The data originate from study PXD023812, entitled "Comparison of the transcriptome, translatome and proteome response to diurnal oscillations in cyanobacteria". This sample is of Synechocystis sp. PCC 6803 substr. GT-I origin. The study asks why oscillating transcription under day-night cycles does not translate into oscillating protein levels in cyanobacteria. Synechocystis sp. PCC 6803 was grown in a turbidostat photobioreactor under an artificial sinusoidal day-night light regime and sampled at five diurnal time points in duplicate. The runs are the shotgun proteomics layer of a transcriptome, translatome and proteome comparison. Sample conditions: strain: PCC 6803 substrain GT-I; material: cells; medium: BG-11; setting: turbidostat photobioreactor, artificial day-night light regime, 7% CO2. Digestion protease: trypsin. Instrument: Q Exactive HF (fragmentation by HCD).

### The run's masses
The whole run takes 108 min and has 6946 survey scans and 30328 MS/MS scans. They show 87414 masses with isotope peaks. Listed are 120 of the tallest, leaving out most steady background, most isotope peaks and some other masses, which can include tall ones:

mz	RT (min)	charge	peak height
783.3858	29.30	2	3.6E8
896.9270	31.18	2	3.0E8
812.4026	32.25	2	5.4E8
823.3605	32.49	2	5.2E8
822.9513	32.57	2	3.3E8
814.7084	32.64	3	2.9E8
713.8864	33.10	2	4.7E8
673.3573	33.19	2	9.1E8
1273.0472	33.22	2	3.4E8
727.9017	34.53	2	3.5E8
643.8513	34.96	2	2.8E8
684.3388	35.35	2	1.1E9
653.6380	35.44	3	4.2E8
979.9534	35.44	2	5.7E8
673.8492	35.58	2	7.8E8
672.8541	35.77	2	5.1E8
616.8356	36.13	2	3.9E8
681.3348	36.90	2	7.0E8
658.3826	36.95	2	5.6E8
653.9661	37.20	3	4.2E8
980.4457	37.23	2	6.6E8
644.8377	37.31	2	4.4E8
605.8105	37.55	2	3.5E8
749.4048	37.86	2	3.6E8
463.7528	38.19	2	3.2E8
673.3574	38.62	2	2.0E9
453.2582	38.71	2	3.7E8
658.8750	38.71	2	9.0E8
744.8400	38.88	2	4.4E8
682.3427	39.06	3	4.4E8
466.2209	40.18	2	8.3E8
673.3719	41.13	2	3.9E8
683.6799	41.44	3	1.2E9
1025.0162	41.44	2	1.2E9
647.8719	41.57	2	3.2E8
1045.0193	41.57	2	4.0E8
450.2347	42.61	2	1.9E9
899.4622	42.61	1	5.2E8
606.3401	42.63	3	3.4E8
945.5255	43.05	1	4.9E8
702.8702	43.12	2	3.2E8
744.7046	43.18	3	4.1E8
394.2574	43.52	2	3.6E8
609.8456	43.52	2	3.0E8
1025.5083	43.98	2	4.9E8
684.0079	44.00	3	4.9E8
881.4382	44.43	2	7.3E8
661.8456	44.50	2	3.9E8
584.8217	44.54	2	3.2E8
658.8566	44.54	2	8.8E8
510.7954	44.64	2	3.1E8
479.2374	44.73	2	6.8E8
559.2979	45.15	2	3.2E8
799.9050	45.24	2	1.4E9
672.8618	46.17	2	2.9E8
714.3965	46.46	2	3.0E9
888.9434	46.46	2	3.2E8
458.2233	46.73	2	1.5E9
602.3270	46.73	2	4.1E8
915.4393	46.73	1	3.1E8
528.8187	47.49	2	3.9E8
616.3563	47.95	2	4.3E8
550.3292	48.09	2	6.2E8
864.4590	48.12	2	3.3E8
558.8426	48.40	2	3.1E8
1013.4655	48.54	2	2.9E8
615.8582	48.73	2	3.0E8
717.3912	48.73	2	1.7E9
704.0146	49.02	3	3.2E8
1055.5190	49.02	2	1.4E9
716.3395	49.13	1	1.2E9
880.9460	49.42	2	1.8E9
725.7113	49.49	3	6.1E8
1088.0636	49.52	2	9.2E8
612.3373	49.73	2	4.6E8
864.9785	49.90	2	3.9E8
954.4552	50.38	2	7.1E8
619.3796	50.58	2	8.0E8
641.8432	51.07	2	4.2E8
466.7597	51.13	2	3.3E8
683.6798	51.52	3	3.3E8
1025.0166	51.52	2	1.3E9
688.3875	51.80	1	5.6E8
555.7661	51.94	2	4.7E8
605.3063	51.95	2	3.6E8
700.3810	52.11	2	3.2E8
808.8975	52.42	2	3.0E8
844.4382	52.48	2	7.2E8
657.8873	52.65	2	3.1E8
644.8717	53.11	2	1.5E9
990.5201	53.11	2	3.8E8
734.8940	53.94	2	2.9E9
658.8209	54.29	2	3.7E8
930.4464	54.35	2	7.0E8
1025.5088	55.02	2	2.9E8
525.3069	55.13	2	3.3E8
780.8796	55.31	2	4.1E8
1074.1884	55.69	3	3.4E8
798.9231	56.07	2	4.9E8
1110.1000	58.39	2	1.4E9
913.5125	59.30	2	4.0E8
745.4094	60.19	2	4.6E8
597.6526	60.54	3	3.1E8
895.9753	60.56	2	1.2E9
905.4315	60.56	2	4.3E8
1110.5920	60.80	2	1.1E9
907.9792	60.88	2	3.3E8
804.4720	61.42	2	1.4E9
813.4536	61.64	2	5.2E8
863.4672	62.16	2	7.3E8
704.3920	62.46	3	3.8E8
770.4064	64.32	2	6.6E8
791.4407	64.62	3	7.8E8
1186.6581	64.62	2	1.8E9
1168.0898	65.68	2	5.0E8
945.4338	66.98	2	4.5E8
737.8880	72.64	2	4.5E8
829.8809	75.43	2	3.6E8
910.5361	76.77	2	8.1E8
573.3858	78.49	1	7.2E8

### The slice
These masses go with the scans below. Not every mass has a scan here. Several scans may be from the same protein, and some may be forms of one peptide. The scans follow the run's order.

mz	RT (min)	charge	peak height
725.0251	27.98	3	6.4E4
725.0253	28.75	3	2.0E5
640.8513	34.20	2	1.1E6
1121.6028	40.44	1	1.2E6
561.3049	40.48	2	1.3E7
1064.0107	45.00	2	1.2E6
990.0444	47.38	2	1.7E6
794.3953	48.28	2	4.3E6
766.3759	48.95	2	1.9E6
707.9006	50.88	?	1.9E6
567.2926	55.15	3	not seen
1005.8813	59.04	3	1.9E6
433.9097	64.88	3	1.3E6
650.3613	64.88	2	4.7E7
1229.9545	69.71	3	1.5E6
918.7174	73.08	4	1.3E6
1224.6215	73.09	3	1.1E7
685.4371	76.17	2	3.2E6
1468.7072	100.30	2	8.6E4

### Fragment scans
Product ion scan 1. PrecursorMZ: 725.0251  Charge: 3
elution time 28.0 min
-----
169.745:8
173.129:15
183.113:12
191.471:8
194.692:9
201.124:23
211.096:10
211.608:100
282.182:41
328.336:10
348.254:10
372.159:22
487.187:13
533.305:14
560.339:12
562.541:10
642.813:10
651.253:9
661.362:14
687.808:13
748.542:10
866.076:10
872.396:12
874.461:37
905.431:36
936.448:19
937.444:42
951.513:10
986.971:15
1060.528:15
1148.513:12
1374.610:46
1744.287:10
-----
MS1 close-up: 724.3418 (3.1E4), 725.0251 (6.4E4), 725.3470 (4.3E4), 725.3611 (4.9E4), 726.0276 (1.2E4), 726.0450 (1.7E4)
Peak labels: 533.305 -> y5+, 661.362 -> y6+ +Q, 905.431 -> y8+ +N(+0.98)E, 1148.513 -> y10+ +NE, 1374.610 -> y12+ +PE, 687.808 -> y12++, 937.444 -> y16++, 986.971 -> y17++ +V, 201.124 -> b2+ +VT, 872.396 -> y15-NH3++, 183.113 -> b2-H2O+, 282.182 -> b3-H2O+, 173.129 -> a2+
Likeliest peptide: VTVLEKEPENEN(+0.98)EQSGTLR
Certainty: probable
Protein: CRISPR type III-associated protein domain-containing protein (sll7085, Q6ZEB3)

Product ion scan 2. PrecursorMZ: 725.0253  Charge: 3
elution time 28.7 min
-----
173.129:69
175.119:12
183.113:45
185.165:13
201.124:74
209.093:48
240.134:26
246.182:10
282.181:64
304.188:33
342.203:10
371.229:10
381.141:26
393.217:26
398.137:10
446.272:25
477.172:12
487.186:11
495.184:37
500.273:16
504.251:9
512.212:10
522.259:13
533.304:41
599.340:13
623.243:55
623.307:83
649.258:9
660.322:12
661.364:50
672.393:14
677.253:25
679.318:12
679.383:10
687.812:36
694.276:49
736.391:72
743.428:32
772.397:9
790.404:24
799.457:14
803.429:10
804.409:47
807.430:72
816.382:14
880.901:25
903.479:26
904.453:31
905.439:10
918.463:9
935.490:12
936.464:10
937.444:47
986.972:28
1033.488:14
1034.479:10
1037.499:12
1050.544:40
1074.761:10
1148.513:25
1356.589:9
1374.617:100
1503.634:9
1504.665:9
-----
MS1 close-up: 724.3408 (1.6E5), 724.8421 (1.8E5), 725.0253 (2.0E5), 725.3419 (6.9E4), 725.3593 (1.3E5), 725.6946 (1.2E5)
The same precursor as scan 1. A modification may sit on another residue here, which would move the fragments between the two sites. The peaks in common include scan 1's b2+, y5+, y6+, y10+, y12+, y12++, y16++ and y17++.
Peak labels: 175.119 -> y1+ +R, 446.272 -> y4+ +GTL, 533.304 -> y5+ +S, 661.364 -> y6+ +Q, 790.404 -> y7+ +E, 904.453 -> y8+ +N, 1033.488 -> y9+ +E, 1148.513 -> y10+ +N(+0.98), 1374.617 -> y12+ +PE, 687.812 -> y12++, 816.382 -> y14++ +KE, 880.901 -> y15++ +E, 937.444 -> y16++ +L, 986.972 -> y17++ +V, 1037.499 -> y18++ +T, 201.124 -> b2+ +VT, 799.457 -> b7+, 772.397 -> y7-H2O+, 1356.589 -> y12-H2O+, 183.113 -> b2-H2O+, 282.181 -> b3-H2O+, 173.129 -> a2+, 342.203 -> internal VLE, 371.229 -> internal LEK, 500.273 -> internal LEKE
Likeliest peptide: VTVLEKEPEN(+0.98)ENEQSGTLR
Certainty: probable
Protein: CRISPR type III-associated protein domain-containing protein (sll7085, Q6ZEB3)

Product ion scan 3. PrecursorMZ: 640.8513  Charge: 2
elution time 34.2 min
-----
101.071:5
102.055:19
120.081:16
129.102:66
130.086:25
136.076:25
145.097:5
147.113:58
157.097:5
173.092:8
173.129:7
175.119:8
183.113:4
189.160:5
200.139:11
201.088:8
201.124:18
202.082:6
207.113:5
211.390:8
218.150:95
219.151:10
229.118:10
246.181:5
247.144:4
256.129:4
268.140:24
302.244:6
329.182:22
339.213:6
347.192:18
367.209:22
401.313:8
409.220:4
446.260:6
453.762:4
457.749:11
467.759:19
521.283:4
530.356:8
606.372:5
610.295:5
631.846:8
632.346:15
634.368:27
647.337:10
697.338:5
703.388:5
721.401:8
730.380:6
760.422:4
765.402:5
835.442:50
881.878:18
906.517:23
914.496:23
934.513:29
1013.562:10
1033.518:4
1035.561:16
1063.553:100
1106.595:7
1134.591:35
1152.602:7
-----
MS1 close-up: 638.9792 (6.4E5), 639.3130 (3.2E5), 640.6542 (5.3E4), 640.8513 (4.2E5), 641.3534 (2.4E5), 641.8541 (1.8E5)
Peak labels: 147.113 -> y1+ +K, 218.150 -> y2+ +A, 347.192 -> y3+ +E, 446.260 -> y4+ +V, 647.337 -> y6+ +SN, 760.422 -> y7+ +I, 914.496 -> y9+ +PG, 457.749 -> y9++, 1013.562 -> y10+ +V, 268.140 -> b2+ +(-17.03)-QR, 367.209 -> b3+ +V, 521.283 -> b5+ +PG, 634.368 -> b6+ +I, 721.401 -> b7+ +S, 835.442 -> b8+ +N, 934.513 -> b9+ +V, 467.759 -> b9++, 1063.553 -> b10+ +E, 1134.591 -> b11+ +A, 129.102 -> y1-H2O+, 130.086 -> y1-NH3+, 200.139 -> y2-H2O+, 201.124 -> y2-NH3+, 329.182 -> y3-H2O+, 703.388 -> b7-H2O+, 339.213 -> a3+, 606.372 -> a6+, 906.517 -> a9+, 1035.561 -> a10+, 1106.595 -> a11+, 631.846 -> precursor-H2O++, 173.092 -> internal EA-CO, 201.088 -> internal EA, 202.082 -> internal SN, 229.118 -> internal VE, 101.071 -> imm(Q), 102.055 -> imm(E), 219.151 -> y2+ M+1
Likeliest peptide: (-17.03)-QRVPGISNVEAK
Certainty: confident
Protein: Slr5023 protein (slr5023, Q6ZEV7)

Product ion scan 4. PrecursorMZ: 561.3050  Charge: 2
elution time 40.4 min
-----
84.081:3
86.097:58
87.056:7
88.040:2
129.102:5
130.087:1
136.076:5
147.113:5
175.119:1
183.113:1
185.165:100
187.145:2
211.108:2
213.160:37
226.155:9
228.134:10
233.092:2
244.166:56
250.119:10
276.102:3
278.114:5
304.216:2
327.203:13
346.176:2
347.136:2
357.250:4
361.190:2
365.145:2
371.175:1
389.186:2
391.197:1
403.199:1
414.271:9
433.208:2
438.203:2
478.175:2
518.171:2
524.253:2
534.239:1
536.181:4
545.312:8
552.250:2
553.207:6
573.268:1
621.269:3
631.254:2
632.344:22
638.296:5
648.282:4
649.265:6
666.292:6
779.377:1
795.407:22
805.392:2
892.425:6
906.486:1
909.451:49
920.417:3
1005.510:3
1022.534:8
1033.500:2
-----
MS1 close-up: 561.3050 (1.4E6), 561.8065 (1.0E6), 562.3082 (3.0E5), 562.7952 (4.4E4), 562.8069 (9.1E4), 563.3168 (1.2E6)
Peak labels: 147.113 -> y1+ +K, 244.166 -> y2+ +P, 357.250 -> y3+ +L, 414.271 -> y4+ +G, 545.312 -> y5+ +M, 632.344 -> y6+ +S, 795.407 -> y7+ +Y, 909.451 -> y8+ +N, 1022.534 -> y9+ +L, 213.160 -> b2+ +VL, 327.203 -> b3+ +N, 129.102 -> y1-H2O+, 130.087 -> y1-NH3+, 226.155 -> y2-H2O+, 892.425 -> y8-NH3+, 1005.510 -> y9-NH3+, 185.165 -> a2+, 228.134 -> internal LN, 250.119 -> internal NY-CO, 276.102 -> internal SMG, 278.114 -> internal NY, 347.136 -> internal NYS-H2O, 365.145 -> internal NYS, 389.186 -> internal SMGL, 391.197 -> internal LNY, 84.081 -> imm(K-NH3), 86.097 -> imm(L/I), 87.056 -> imm(N), 136.076 -> imm(Y)
Likeliest peptide: VLNYSMGLPK
Certainty: confident
Protein: NAD(P)H-quinone oxidoreductase subunit M (ndhM, P74338)

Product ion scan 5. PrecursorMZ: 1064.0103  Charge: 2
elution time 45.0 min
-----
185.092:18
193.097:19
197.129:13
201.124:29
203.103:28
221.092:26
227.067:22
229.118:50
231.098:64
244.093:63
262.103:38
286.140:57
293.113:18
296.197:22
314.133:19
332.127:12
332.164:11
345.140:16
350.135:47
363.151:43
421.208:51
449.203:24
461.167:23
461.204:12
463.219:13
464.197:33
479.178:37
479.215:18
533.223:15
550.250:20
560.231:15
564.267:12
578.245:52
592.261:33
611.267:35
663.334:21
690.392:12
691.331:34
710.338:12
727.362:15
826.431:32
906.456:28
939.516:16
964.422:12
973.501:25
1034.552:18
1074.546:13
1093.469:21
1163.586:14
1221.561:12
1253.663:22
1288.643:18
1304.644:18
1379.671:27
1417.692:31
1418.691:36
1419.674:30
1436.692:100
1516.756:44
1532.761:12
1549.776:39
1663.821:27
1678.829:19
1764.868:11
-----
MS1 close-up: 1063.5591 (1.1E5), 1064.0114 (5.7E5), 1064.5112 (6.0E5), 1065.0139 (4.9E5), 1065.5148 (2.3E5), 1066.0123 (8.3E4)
Peak labels: -
Likeliest peptide: not identified

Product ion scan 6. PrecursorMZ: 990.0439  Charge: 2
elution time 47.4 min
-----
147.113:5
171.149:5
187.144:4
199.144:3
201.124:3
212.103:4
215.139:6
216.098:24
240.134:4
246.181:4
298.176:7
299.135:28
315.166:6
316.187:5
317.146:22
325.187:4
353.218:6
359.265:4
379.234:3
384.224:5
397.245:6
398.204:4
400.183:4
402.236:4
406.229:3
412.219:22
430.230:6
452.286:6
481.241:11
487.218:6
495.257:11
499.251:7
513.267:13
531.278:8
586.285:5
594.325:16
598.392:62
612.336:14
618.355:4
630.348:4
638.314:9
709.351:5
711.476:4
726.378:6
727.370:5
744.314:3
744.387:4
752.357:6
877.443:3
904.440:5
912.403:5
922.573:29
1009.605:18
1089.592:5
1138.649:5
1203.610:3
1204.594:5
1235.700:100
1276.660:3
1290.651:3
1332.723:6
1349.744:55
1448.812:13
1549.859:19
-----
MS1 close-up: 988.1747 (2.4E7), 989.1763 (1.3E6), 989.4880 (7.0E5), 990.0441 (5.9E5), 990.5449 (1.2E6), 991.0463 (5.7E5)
Peak labels: 147.113 -> y1+ +K, 246.181 -> y2+ +V, 359.265 -> y3+ +L, 598.392 -> y6+ +PAA, 711.476 -> y7+ +I, 922.573 -> y9+ +PN, 1009.605 -> y10+ +S, 1138.649 -> y11+ +E, 1235.700 -> y12+ +P, 618.355 -> y12++, 1349.744 -> y13+ +N, 1448.812 -> y14+ +V, 1549.859 -> y15+ +T, 216.098 -> b2+ +SQ, 317.146 -> b3+ +T, 430.230 -> b4+ +I, 531.278 -> b5+ +T, 630.348 -> b6+ +V, 744.387 -> b7+ +N, 1332.723 -> y13-NH3+, 299.135 -> b3-H2O+, 412.219 -> b4-H2O+, 513.267 -> b5-H2O+, 612.336 -> b6-H2O+, 726.378 -> b7-H2O+, 402.236 -> a4+, 187.144 -> internal TI-CO, 201.124 -> internal TV, 212.103 -> internal NP, 215.139 -> internal TI, 240.134 -> internal PAA, 298.176 -> internal TIT-H2O, 315.166 -> internal TVN, 316.187 -> internal TIT, 325.187 -> internal PNI, 353.218 -> internal IPAA, 452.286 -> internal PAALV, 638.314 -> internal PESPNI
Likeliest peptide: SQTITVNPESPNIPAALVK
Certainty: confident
Protein: Slr0890 protein (slr0890, P73579)

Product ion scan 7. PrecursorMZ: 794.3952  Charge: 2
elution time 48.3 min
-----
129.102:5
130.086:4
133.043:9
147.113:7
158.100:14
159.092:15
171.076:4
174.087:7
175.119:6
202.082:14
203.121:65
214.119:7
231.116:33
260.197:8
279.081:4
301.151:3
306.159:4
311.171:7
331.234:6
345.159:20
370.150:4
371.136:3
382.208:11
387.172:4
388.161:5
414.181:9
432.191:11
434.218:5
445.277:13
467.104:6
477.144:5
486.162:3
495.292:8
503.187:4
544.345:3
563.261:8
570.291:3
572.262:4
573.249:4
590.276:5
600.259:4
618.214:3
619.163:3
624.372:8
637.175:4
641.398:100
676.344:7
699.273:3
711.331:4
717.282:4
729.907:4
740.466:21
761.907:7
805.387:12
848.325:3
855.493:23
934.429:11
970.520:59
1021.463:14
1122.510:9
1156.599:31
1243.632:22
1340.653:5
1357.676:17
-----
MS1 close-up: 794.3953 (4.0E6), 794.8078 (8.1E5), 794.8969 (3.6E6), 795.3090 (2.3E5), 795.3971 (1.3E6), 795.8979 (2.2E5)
Peak labels: 147.113 -> y1+ +K, 260.197 -> y2+ +L, 331.234 -> y3+ +A, 445.277 -> y4+ +N, 544.345 -> y5+ +V, 641.398 -> y6+ +P, 740.466 -> y7+ +V, 855.493 -> y8+ +D, 970.520 -> y9+ +D, 1156.599 -> y10+ +W, 1243.632 -> y11+ +S, 1357.676 -> y12+ +N, 231.116 -> b2+ +MV, 345.159 -> b3+ +N, 432.191 -> b4+ +S, 848.325 -> b7+ +WDD, 129.102 -> y1-H2O+, 130.086 -> y1-NH3+, 624.372 -> y6-NH3+, 570.291 -> y10-NH3++, 1340.653 -> y12-NH3+, 414.181 -> b4-H2O+, 600.259 -> b5-H2O+, 203.121 -> a2+, 174.087 -> internal NS-CO, 202.082 -> internal NS, 214.119 -> internal VN, 301.151 -> internal VNS, 311.171 -> internal PVN, 370.150 -> internal NSW-H2O, 382.208 -> internal PVNA, 388.161 -> internal NSW, 495.292 -> internal PVNAL, 503.187 -> internal NSWD, 159.092 -> imm(W)
Likeliest peptide: MVNSWDDVPVNALK
Certainty: confident
Protein: Ssl2717 protein (ssl2717, P74146)

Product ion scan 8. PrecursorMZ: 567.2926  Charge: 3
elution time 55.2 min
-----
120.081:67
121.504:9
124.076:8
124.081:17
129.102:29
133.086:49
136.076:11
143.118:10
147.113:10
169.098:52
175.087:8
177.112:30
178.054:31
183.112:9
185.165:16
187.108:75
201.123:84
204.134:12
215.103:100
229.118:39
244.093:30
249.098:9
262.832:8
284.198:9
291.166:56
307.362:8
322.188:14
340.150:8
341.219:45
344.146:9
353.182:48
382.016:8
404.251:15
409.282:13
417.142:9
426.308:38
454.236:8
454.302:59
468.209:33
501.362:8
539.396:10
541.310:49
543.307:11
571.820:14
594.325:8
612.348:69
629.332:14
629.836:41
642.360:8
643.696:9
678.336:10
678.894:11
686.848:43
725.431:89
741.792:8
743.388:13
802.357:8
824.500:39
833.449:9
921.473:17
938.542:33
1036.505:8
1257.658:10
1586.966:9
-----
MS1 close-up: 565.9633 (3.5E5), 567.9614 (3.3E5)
Peak labels: 147.113 -> y1+ +K, 204.134 -> y2+ +G, 291.166 -> y3+ +S, 404.251 -> y4+ +I, 541.310 -> y5+ +H, 612.348 -> y6+ +A, 725.431 -> y7+ +L, 824.500 -> y8+ +V, 938.542 -> y9+ +N, 543.307 -> y10++ +F, 571.820 -> y11++ +G, 1257.658 -> y12+ +N(+0.98), 629.332 -> y12++, 686.848 -> y13++ +D, 743.388 -> y14++ +L, 215.103 -> b2+ +VD, 129.102 -> y1-H2O+, 678.336 -> y13-NH3++, 187.108 -> a2+, 183.112 -> internal IS-H2O, 201.123 -> internal IS, 229.118 -> internal DL, 284.198 -> internal VLA, 322.188 -> internal LAH, 344.146 -> internal DLD, 120.081 -> imm(F)
Likeliest peptide: VDLDN(+0.98)GFNVLAHISGK
Certainty: confident
Protein: Translation initiation factor IF-1 (infA, P73301)

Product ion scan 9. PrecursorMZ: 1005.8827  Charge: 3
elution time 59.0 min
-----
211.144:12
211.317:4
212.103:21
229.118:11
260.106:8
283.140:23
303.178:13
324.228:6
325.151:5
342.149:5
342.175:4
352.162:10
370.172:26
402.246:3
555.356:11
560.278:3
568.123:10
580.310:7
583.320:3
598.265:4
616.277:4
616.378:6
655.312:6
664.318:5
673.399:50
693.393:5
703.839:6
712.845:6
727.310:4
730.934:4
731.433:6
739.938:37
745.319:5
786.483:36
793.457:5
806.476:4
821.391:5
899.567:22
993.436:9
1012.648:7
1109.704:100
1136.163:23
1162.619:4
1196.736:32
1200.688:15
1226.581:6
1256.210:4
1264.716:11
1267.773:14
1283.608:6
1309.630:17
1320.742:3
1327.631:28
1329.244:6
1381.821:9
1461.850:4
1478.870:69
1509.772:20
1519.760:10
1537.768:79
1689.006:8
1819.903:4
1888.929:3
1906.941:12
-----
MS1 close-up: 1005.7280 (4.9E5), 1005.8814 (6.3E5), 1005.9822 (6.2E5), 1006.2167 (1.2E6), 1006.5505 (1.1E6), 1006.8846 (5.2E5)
Peak labels: 402.246 -> y3+ +NLR, 616.378 -> y5+ +TI, 673.399 -> y6+ +G, 786.483 -> y7+ +L, 899.567 -> y8+ +L, 1012.648 -> y9+ +L, 1109.704 -> y10+ +P, 555.356 -> y10++, 1196.736 -> y11+ +S, 1267.773 -> y12+ +A, 1381.821 -> y13+ +N, 1478.870 -> y14+ +P, 739.938 -> y14++, 1689.006 -> y16+ +PI, 1136.163 -> y21++, 1200.688 -> y22++ +E, 1264.716 -> y23++ +Q, 229.118 -> b2+ +EV, 616.277 -> b5+ +MQQ, 745.319 -> b6+ +E, 1226.581 -> b10+, 1327.631 -> b11+ +T, 664.318 -> b11++, 712.845 -> b12++ +P, 1537.768 -> b13+ +I, 1819.903 -> b16+ +PNA, 1906.941 -> b17+ +S, 1461.850 -> y14-NH3+, 730.934 -> y14-H2O++, 1256.210 -> y23-NH3++, 342.149 -> b3-H2O+, 598.265 -> b5-H2O+, 727.310 -> b6-H2O+, 1309.630 -> b11-H2O+, 655.312 -> b11-H2O++, 703.839 -> b12-H2O++, 1519.760 -> b13-H2O+, 1888.929 -> b17-H2O+, 1509.772 -> a13+, 211.144 -> internal PI, 212.103 -> internal PN, 260.106 -> internal MQ, 283.140 -> internal PNA, 324.228 -> internal PLL, 370.172 -> internal PNAS, 580.310 -> internal PIPNAS, 583.320 -> internal PDRIT, 731.433 -> y14-H2O++ M+1
Likeliest peptide: EVMQQEPDRITPIPNASPLLLGTINLR
Certainty: confident
Protein: Slr1043 protein (slr1043, P73007)

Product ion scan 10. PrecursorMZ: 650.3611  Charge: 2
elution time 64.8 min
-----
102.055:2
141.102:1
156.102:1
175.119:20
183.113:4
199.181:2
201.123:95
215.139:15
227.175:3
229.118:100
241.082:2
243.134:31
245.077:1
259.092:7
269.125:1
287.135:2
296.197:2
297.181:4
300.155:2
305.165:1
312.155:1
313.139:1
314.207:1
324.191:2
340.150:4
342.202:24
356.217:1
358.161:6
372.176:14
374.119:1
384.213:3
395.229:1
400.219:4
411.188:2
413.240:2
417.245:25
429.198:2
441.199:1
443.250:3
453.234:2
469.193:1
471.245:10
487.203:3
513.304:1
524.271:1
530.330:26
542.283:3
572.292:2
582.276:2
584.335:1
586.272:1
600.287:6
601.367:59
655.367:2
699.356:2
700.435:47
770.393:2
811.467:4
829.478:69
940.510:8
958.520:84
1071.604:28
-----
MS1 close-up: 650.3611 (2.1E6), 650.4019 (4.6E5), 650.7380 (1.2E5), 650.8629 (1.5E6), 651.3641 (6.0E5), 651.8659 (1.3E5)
Peak labels: 175.119 -> y1+ +R, 417.245 -> y3+ +LE, 530.330 -> y4+ +I, 601.367 -> y5+ +A, 700.435 -> y6+ +V, 829.478 -> y7+ +E, 958.520 -> y8+ +E, 1071.604 -> y9+ +L, 229.118 -> b2+ +DL, 342.202 -> b3+ +L, 471.245 -> b4+ +E, 600.287 -> b5+ +E, 699.356 -> b6+ +V, 770.393 -> b7+ +A, 287.135 -> y2-NH3+, 400.219 -> y3-NH3+, 513.304 -> y4-NH3+, 584.335 -> y5-NH3+, 811.467 -> y7-H2O+, 940.510 -> y8-H2O+, 324.191 -> b3-H2O+, 453.234 -> b4-H2O+, 582.276 -> b5-H2O+, 201.123 -> a2+, 314.207 -> a3+, 443.250 -> a4+, 572.292 -> a5+, 199.181 -> internal LL-CO, 215.139 -> internal LE-CO, 227.175 -> internal LL, 241.082 -> internal EE-H2O, 243.134 -> internal LE, 259.092 -> internal EE, 300.155 -> internal EVA, 340.150 -> internal EEV-H2O, 356.217 -> internal LLE, 358.161 -> internal EEV, 372.176 -> internal LEE, 413.240 -> internal EVAI, 429.198 -> internal EEVA, 102.055 -> imm(E)
Likeliest peptide: DLLEEVAILER
Certainty: confident
Protein: Ribosome-binding ATPase YchF (ychF, P73886)

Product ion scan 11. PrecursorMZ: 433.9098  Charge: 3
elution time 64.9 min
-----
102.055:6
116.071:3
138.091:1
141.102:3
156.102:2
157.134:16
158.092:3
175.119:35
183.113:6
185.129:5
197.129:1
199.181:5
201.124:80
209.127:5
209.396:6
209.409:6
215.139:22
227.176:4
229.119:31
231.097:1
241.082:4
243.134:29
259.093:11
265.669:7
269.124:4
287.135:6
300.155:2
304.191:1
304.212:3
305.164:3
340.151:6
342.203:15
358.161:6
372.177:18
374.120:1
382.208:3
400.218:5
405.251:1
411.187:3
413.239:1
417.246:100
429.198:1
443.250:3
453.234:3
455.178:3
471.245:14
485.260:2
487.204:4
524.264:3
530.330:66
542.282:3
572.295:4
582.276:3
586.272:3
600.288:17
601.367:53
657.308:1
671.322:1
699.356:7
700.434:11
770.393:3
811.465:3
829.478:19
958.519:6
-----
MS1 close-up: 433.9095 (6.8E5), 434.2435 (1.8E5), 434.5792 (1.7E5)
Same neutral mass as scan 10, in a different charge state and at about the same time. The peaks in common include scan 10's b7+, y1+, y3+, y4+, y5+, y6+, y7+ and y8+.
Peak labels: 175.119 -> y1+ +R, 417.246 -> y3+ +LE, 209.127 -> y3++, 530.330 -> y4+ +I, 265.669 -> y4++, 601.367 -> y5+ +A, 700.434 -> y6+ +V, 829.478 -> y7+ +E, 958.519 -> y8+ +E, 229.119 -> b2+ +DL, 342.203 -> b3+ +L, 471.245 -> b4+ +E, 600.288 -> b5+ +E, 699.356 -> b6+ +V, 770.393 -> b7+ +A, 158.092 -> y1-NH3+, 287.135 -> y2-NH3+, 400.218 -> y3-NH3+, 811.465 -> y7-H2O+, 453.234 -> b4-H2O+, 582.276 -> b5-H2O+, 201.124 -> a2+, 443.250 -> a4+, 572.295 -> a5+, 157.134 -> internal AI-CO, 185.129 -> internal AI, 199.181 -> internal LL-CO, 215.139 -> internal LE-CO, 227.176 -> internal LL, 231.097 -> internal EE-CO, 241.082 -> internal EE-H2O, 243.134 -> internal LE, 259.093 -> internal EE, 300.155 -> internal EVA, 340.151 -> internal EEV-H2O, 358.161 -> internal EEV, 372.177 -> internal LEE, 413.239 -> internal EVAI, 429.198 -> internal EEVA, 485.260 -> internal LLEE, 102.055 -> imm(E)
Likeliest peptide: DLLEEVAILER
Certainty: confident
Protein: Ribosome-binding ATPase YchF (ychF, P73886)

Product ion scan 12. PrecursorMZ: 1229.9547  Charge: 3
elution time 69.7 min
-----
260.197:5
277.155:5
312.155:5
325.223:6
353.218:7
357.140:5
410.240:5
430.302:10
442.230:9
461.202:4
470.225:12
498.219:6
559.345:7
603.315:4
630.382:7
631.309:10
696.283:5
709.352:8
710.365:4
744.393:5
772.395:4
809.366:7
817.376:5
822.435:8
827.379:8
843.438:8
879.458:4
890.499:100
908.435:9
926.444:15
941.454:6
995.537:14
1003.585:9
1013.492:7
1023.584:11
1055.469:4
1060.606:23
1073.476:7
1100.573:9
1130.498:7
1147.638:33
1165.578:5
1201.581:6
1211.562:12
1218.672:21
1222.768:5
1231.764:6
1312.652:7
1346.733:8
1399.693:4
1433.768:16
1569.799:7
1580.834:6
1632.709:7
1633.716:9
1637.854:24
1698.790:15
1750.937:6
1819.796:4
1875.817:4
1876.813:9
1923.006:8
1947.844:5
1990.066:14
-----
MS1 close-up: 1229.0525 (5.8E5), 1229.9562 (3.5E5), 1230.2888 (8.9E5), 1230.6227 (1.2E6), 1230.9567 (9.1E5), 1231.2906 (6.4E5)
Peak labels: 260.197 -> y2+ +IK, 430.302 -> y4+ +GL, 559.345 -> y5+ +E, 630.382 -> y6+ +A, 890.499 -> y8+ +PY, 1003.585 -> y9+ +I, 1060.606 -> y10+ +G, 1147.638 -> y11+ +S, 1218.672 -> y12+ +A, 1346.733 -> y13+ +Q, 1433.768 -> y14+ +S, 1580.834 -> y15+ +F, 1637.854 -> y16+ +G, 1750.937 -> y17+ +I, 1990.066 -> y20+ +PAA, 995.537 -> y20++, 827.379 -> b8+, 926.444 -> b9+ +V, 1073.476 -> b10+ +M(+15.99), 1130.498 -> b11+ +G, 1698.790 -> b17+, 696.283 -> b7-H2O+, 809.366 -> b8-H2O+, 908.435 -> b9-H2O+, 1055.469 -> b10-H2O+, 1165.578 -> b12-CH4SO+, 1211.562 -> b12-H2O+, 312.155 -> internal PVD, 353.218 -> internal IPAA, 357.140 -> internal PDSG, 410.240 -> internal PAAIG, 461.202 -> internal PYAE, 470.225 -> internal PDSGI, 498.219 -> internal PVDAD, 631.309 -> internal PYAEGL
Likeliest peptide: ESPVDADLVM(+15.99)GVPDSGIPAAIGFSQASGIPYAEGLIK
Certainty: confident
Protein: Amidophosphoribosyltransferase (purF, Q55621)

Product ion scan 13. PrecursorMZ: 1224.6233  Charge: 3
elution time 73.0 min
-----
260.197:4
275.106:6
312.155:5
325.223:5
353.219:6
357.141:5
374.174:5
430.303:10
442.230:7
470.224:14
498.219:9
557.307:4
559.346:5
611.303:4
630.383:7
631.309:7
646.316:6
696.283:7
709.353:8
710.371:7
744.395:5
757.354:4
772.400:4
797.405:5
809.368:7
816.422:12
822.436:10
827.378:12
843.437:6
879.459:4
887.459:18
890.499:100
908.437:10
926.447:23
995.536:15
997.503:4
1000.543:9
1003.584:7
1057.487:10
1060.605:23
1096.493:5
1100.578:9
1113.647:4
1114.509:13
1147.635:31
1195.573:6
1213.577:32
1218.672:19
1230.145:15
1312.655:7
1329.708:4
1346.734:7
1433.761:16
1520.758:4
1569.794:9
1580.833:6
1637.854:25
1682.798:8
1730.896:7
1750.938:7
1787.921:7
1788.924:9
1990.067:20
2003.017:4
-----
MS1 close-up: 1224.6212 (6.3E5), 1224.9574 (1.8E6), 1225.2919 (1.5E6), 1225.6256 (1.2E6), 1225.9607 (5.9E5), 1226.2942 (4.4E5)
Compared with scan 12, this peptide measures about 15.99 Da lighter. Recurring here: that scan's y12+, y13+, y14+, y15+, y16+, y17+, y20+ and y20++. Shifted by that mass: scan 12's b10+ to 1057.487, b11+ to 1114.509, b17+ to 1682.798.
Peak labels: 260.197 -> y2+ +IK, 430.303 -> y4+ +GL, 559.346 -> y5+ +E, 630.383 -> y6+ +A, 890.499 -> y8+ +PY, 1003.584 -> y9+ +I, 1060.605 -> y10+ +G, 1147.635 -> y11+ +S, 1218.672 -> y12+ +A, 1346.734 -> y13+ +Q, 1433.761 -> y14+ +S, 1580.833 -> y15+ +F, 1637.854 -> y16+ +G, 1750.938 -> y17+ +I, 1990.067 -> y20+ +PAA, 995.536 -> y20++, 1230.145 -> y25++, 827.378 -> b8+, 926.447 -> b9+ +V, 1057.487 -> b10+ +M, 1114.509 -> b11+ +G, 1213.577 -> b12+ +V, 1682.798 -> b17+, 1329.708 -> y13-NH3+, 696.283 -> b7-H2O+, 809.368 -> b8-H2O+, 908.437 -> b9-H2O+, 1096.493 -> b11-H2O+, 1195.573 -> b12-H2O+, 312.155 -> internal PVD, 353.219 -> internal IPAA, 357.141 -> internal PDSG, 470.224 -> internal PDSGI, 498.219 -> internal PVDAD, 557.307 -> internal PAAIGF, 611.303 -> internal PVDADL, 631.309 -> internal PYAEGL
Likeliest peptide: ESPVDADLVMGVPDSGIPAAIGFSQASGIPYAEGLIK
Certainty: confident
Protein: Amidophosphoribosyltransferase (purF, Q55621)

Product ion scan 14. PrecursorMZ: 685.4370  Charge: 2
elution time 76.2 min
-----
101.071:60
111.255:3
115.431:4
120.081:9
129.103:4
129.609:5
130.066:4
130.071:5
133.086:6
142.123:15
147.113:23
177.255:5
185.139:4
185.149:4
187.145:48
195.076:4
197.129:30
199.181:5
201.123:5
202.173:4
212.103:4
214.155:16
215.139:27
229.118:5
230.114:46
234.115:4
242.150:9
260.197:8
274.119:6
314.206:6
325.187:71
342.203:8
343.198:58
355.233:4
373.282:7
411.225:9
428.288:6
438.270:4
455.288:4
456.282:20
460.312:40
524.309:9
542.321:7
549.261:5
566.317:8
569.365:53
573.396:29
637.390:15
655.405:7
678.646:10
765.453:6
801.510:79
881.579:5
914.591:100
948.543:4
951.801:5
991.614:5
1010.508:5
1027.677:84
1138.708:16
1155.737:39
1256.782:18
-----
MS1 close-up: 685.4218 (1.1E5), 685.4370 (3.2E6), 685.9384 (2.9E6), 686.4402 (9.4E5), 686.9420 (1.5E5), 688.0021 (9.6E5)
Peak labels: 147.113 -> y1+ +K, 260.197 -> y2+ +L, 373.282 -> y3+ +L, 460.312 -> y4+ +S, 573.396 -> y5+ +L, 801.510 -> y7+ +DL, 914.591 -> y8+ +I, 1027.677 -> y9+ +L, 1155.737 -> y10+ +Q, 1256.782 -> y11+ +T, 215.139 -> b2+ +IT, 343.198 -> b3+ +Q, 456.282 -> b4+ +L, 569.365 -> b5+ +I, 129.103 -> y1-H2O+, 1138.708 -> y10-NH3+, 197.129 -> b2-H2O+, 325.187 -> b3-H2O+, 438.270 -> b4-H2O+, 187.145 -> a2+, 428.288 -> a4+, 201.123 -> internal LS, 212.103 -> internal TQ-H2O, 214.155 -> internal QL-CO, 229.118 -> internal ID, 230.114 -> internal TQ, 242.150 -> internal QL, 314.206 -> internal LLS, 342.203 -> internal LID, 355.233 -> internal QLI, 455.288 -> internal LIDL, 101.071 -> imm(Q)
Likeliest peptide: ITQLIDLLSLLK
Certainty: confident
Protein: CRISPR type III-associated protein domain-containing protein (sll7085, Q6ZEB3)

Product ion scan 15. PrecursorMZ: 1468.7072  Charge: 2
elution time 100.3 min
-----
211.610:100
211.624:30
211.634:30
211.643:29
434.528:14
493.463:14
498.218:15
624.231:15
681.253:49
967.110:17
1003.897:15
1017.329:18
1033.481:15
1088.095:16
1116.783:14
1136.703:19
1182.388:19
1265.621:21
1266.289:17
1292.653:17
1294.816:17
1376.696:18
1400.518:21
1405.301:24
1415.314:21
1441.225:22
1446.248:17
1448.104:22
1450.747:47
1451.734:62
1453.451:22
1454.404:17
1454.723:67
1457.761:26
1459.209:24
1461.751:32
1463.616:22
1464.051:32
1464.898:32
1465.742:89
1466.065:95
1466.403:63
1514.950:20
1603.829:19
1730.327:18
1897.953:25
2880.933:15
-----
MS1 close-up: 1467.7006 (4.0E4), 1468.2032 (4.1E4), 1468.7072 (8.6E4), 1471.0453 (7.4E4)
Peak labels: -
Likeliest peptide: unassigned

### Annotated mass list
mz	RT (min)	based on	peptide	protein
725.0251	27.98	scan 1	VTVLEKEPENEN(+0.98)EQSGTLR	CRISPR type III-associated protein domain-containing protein (Q6ZEB3)
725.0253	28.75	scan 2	VTVLEKEPEN(+0.98)ENEQSGTLR	CRISPR type III-associated protein domain-containing protein (Q6ZEB3)
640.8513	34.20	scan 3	(-17.03)-QRVPGISNVEAK	Slr5023 protein (Q6ZEV7)
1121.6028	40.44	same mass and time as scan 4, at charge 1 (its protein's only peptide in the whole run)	VLNYSMGLPK	ndhM (rests on one peptide)
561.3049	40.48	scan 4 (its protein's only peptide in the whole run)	VLNYSMGLPK	ndhM (rests on one peptide)
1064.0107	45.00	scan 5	unassigned	-
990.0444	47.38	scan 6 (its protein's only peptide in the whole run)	SQTITVNPESPNIPAALVK	Slr0890 protein (P73579) (rests on one peptide)
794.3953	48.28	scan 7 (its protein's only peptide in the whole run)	MVNSWDDVPVNALK	Ssl2717 protein (P74146) (rests on one peptide)
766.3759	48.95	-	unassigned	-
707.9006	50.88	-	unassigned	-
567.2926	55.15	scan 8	VDLDN(+0.98)GFNVLAHISGK	infA
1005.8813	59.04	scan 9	EVMQQEPDRITPIPNASPLLLGTINLR	Slr1043 protein (P73007)
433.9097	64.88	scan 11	DLLEEVAILER	ychF
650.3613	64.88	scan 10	DLLEEVAILER	ychF
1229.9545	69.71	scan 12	ESPVDADLVM(+15.99)GVPDSGIPAAIGFSQASGIPYAEGLIK	purF
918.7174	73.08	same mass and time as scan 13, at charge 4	ESPVDADLVMGVPDSGIPAAIGFSQASGIPYAEGLIK	purF
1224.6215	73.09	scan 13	ESPVDADLVMGVPDSGIPAAIGFSQASGIPYAEGLIK	purF
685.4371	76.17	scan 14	ITQLIDLLSLLK	CRISPR type III-associated protein domain-containing protein (Q6ZEB3)
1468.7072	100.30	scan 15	unassigned	-

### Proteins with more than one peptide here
- Scans 1, 2 and 14: 2 peptides of CRISPR type III-associated protein domain-containing protein (sll7085, Q6ZEB3). These scans cover residues 323-341 and 421-432 of its 576 residues.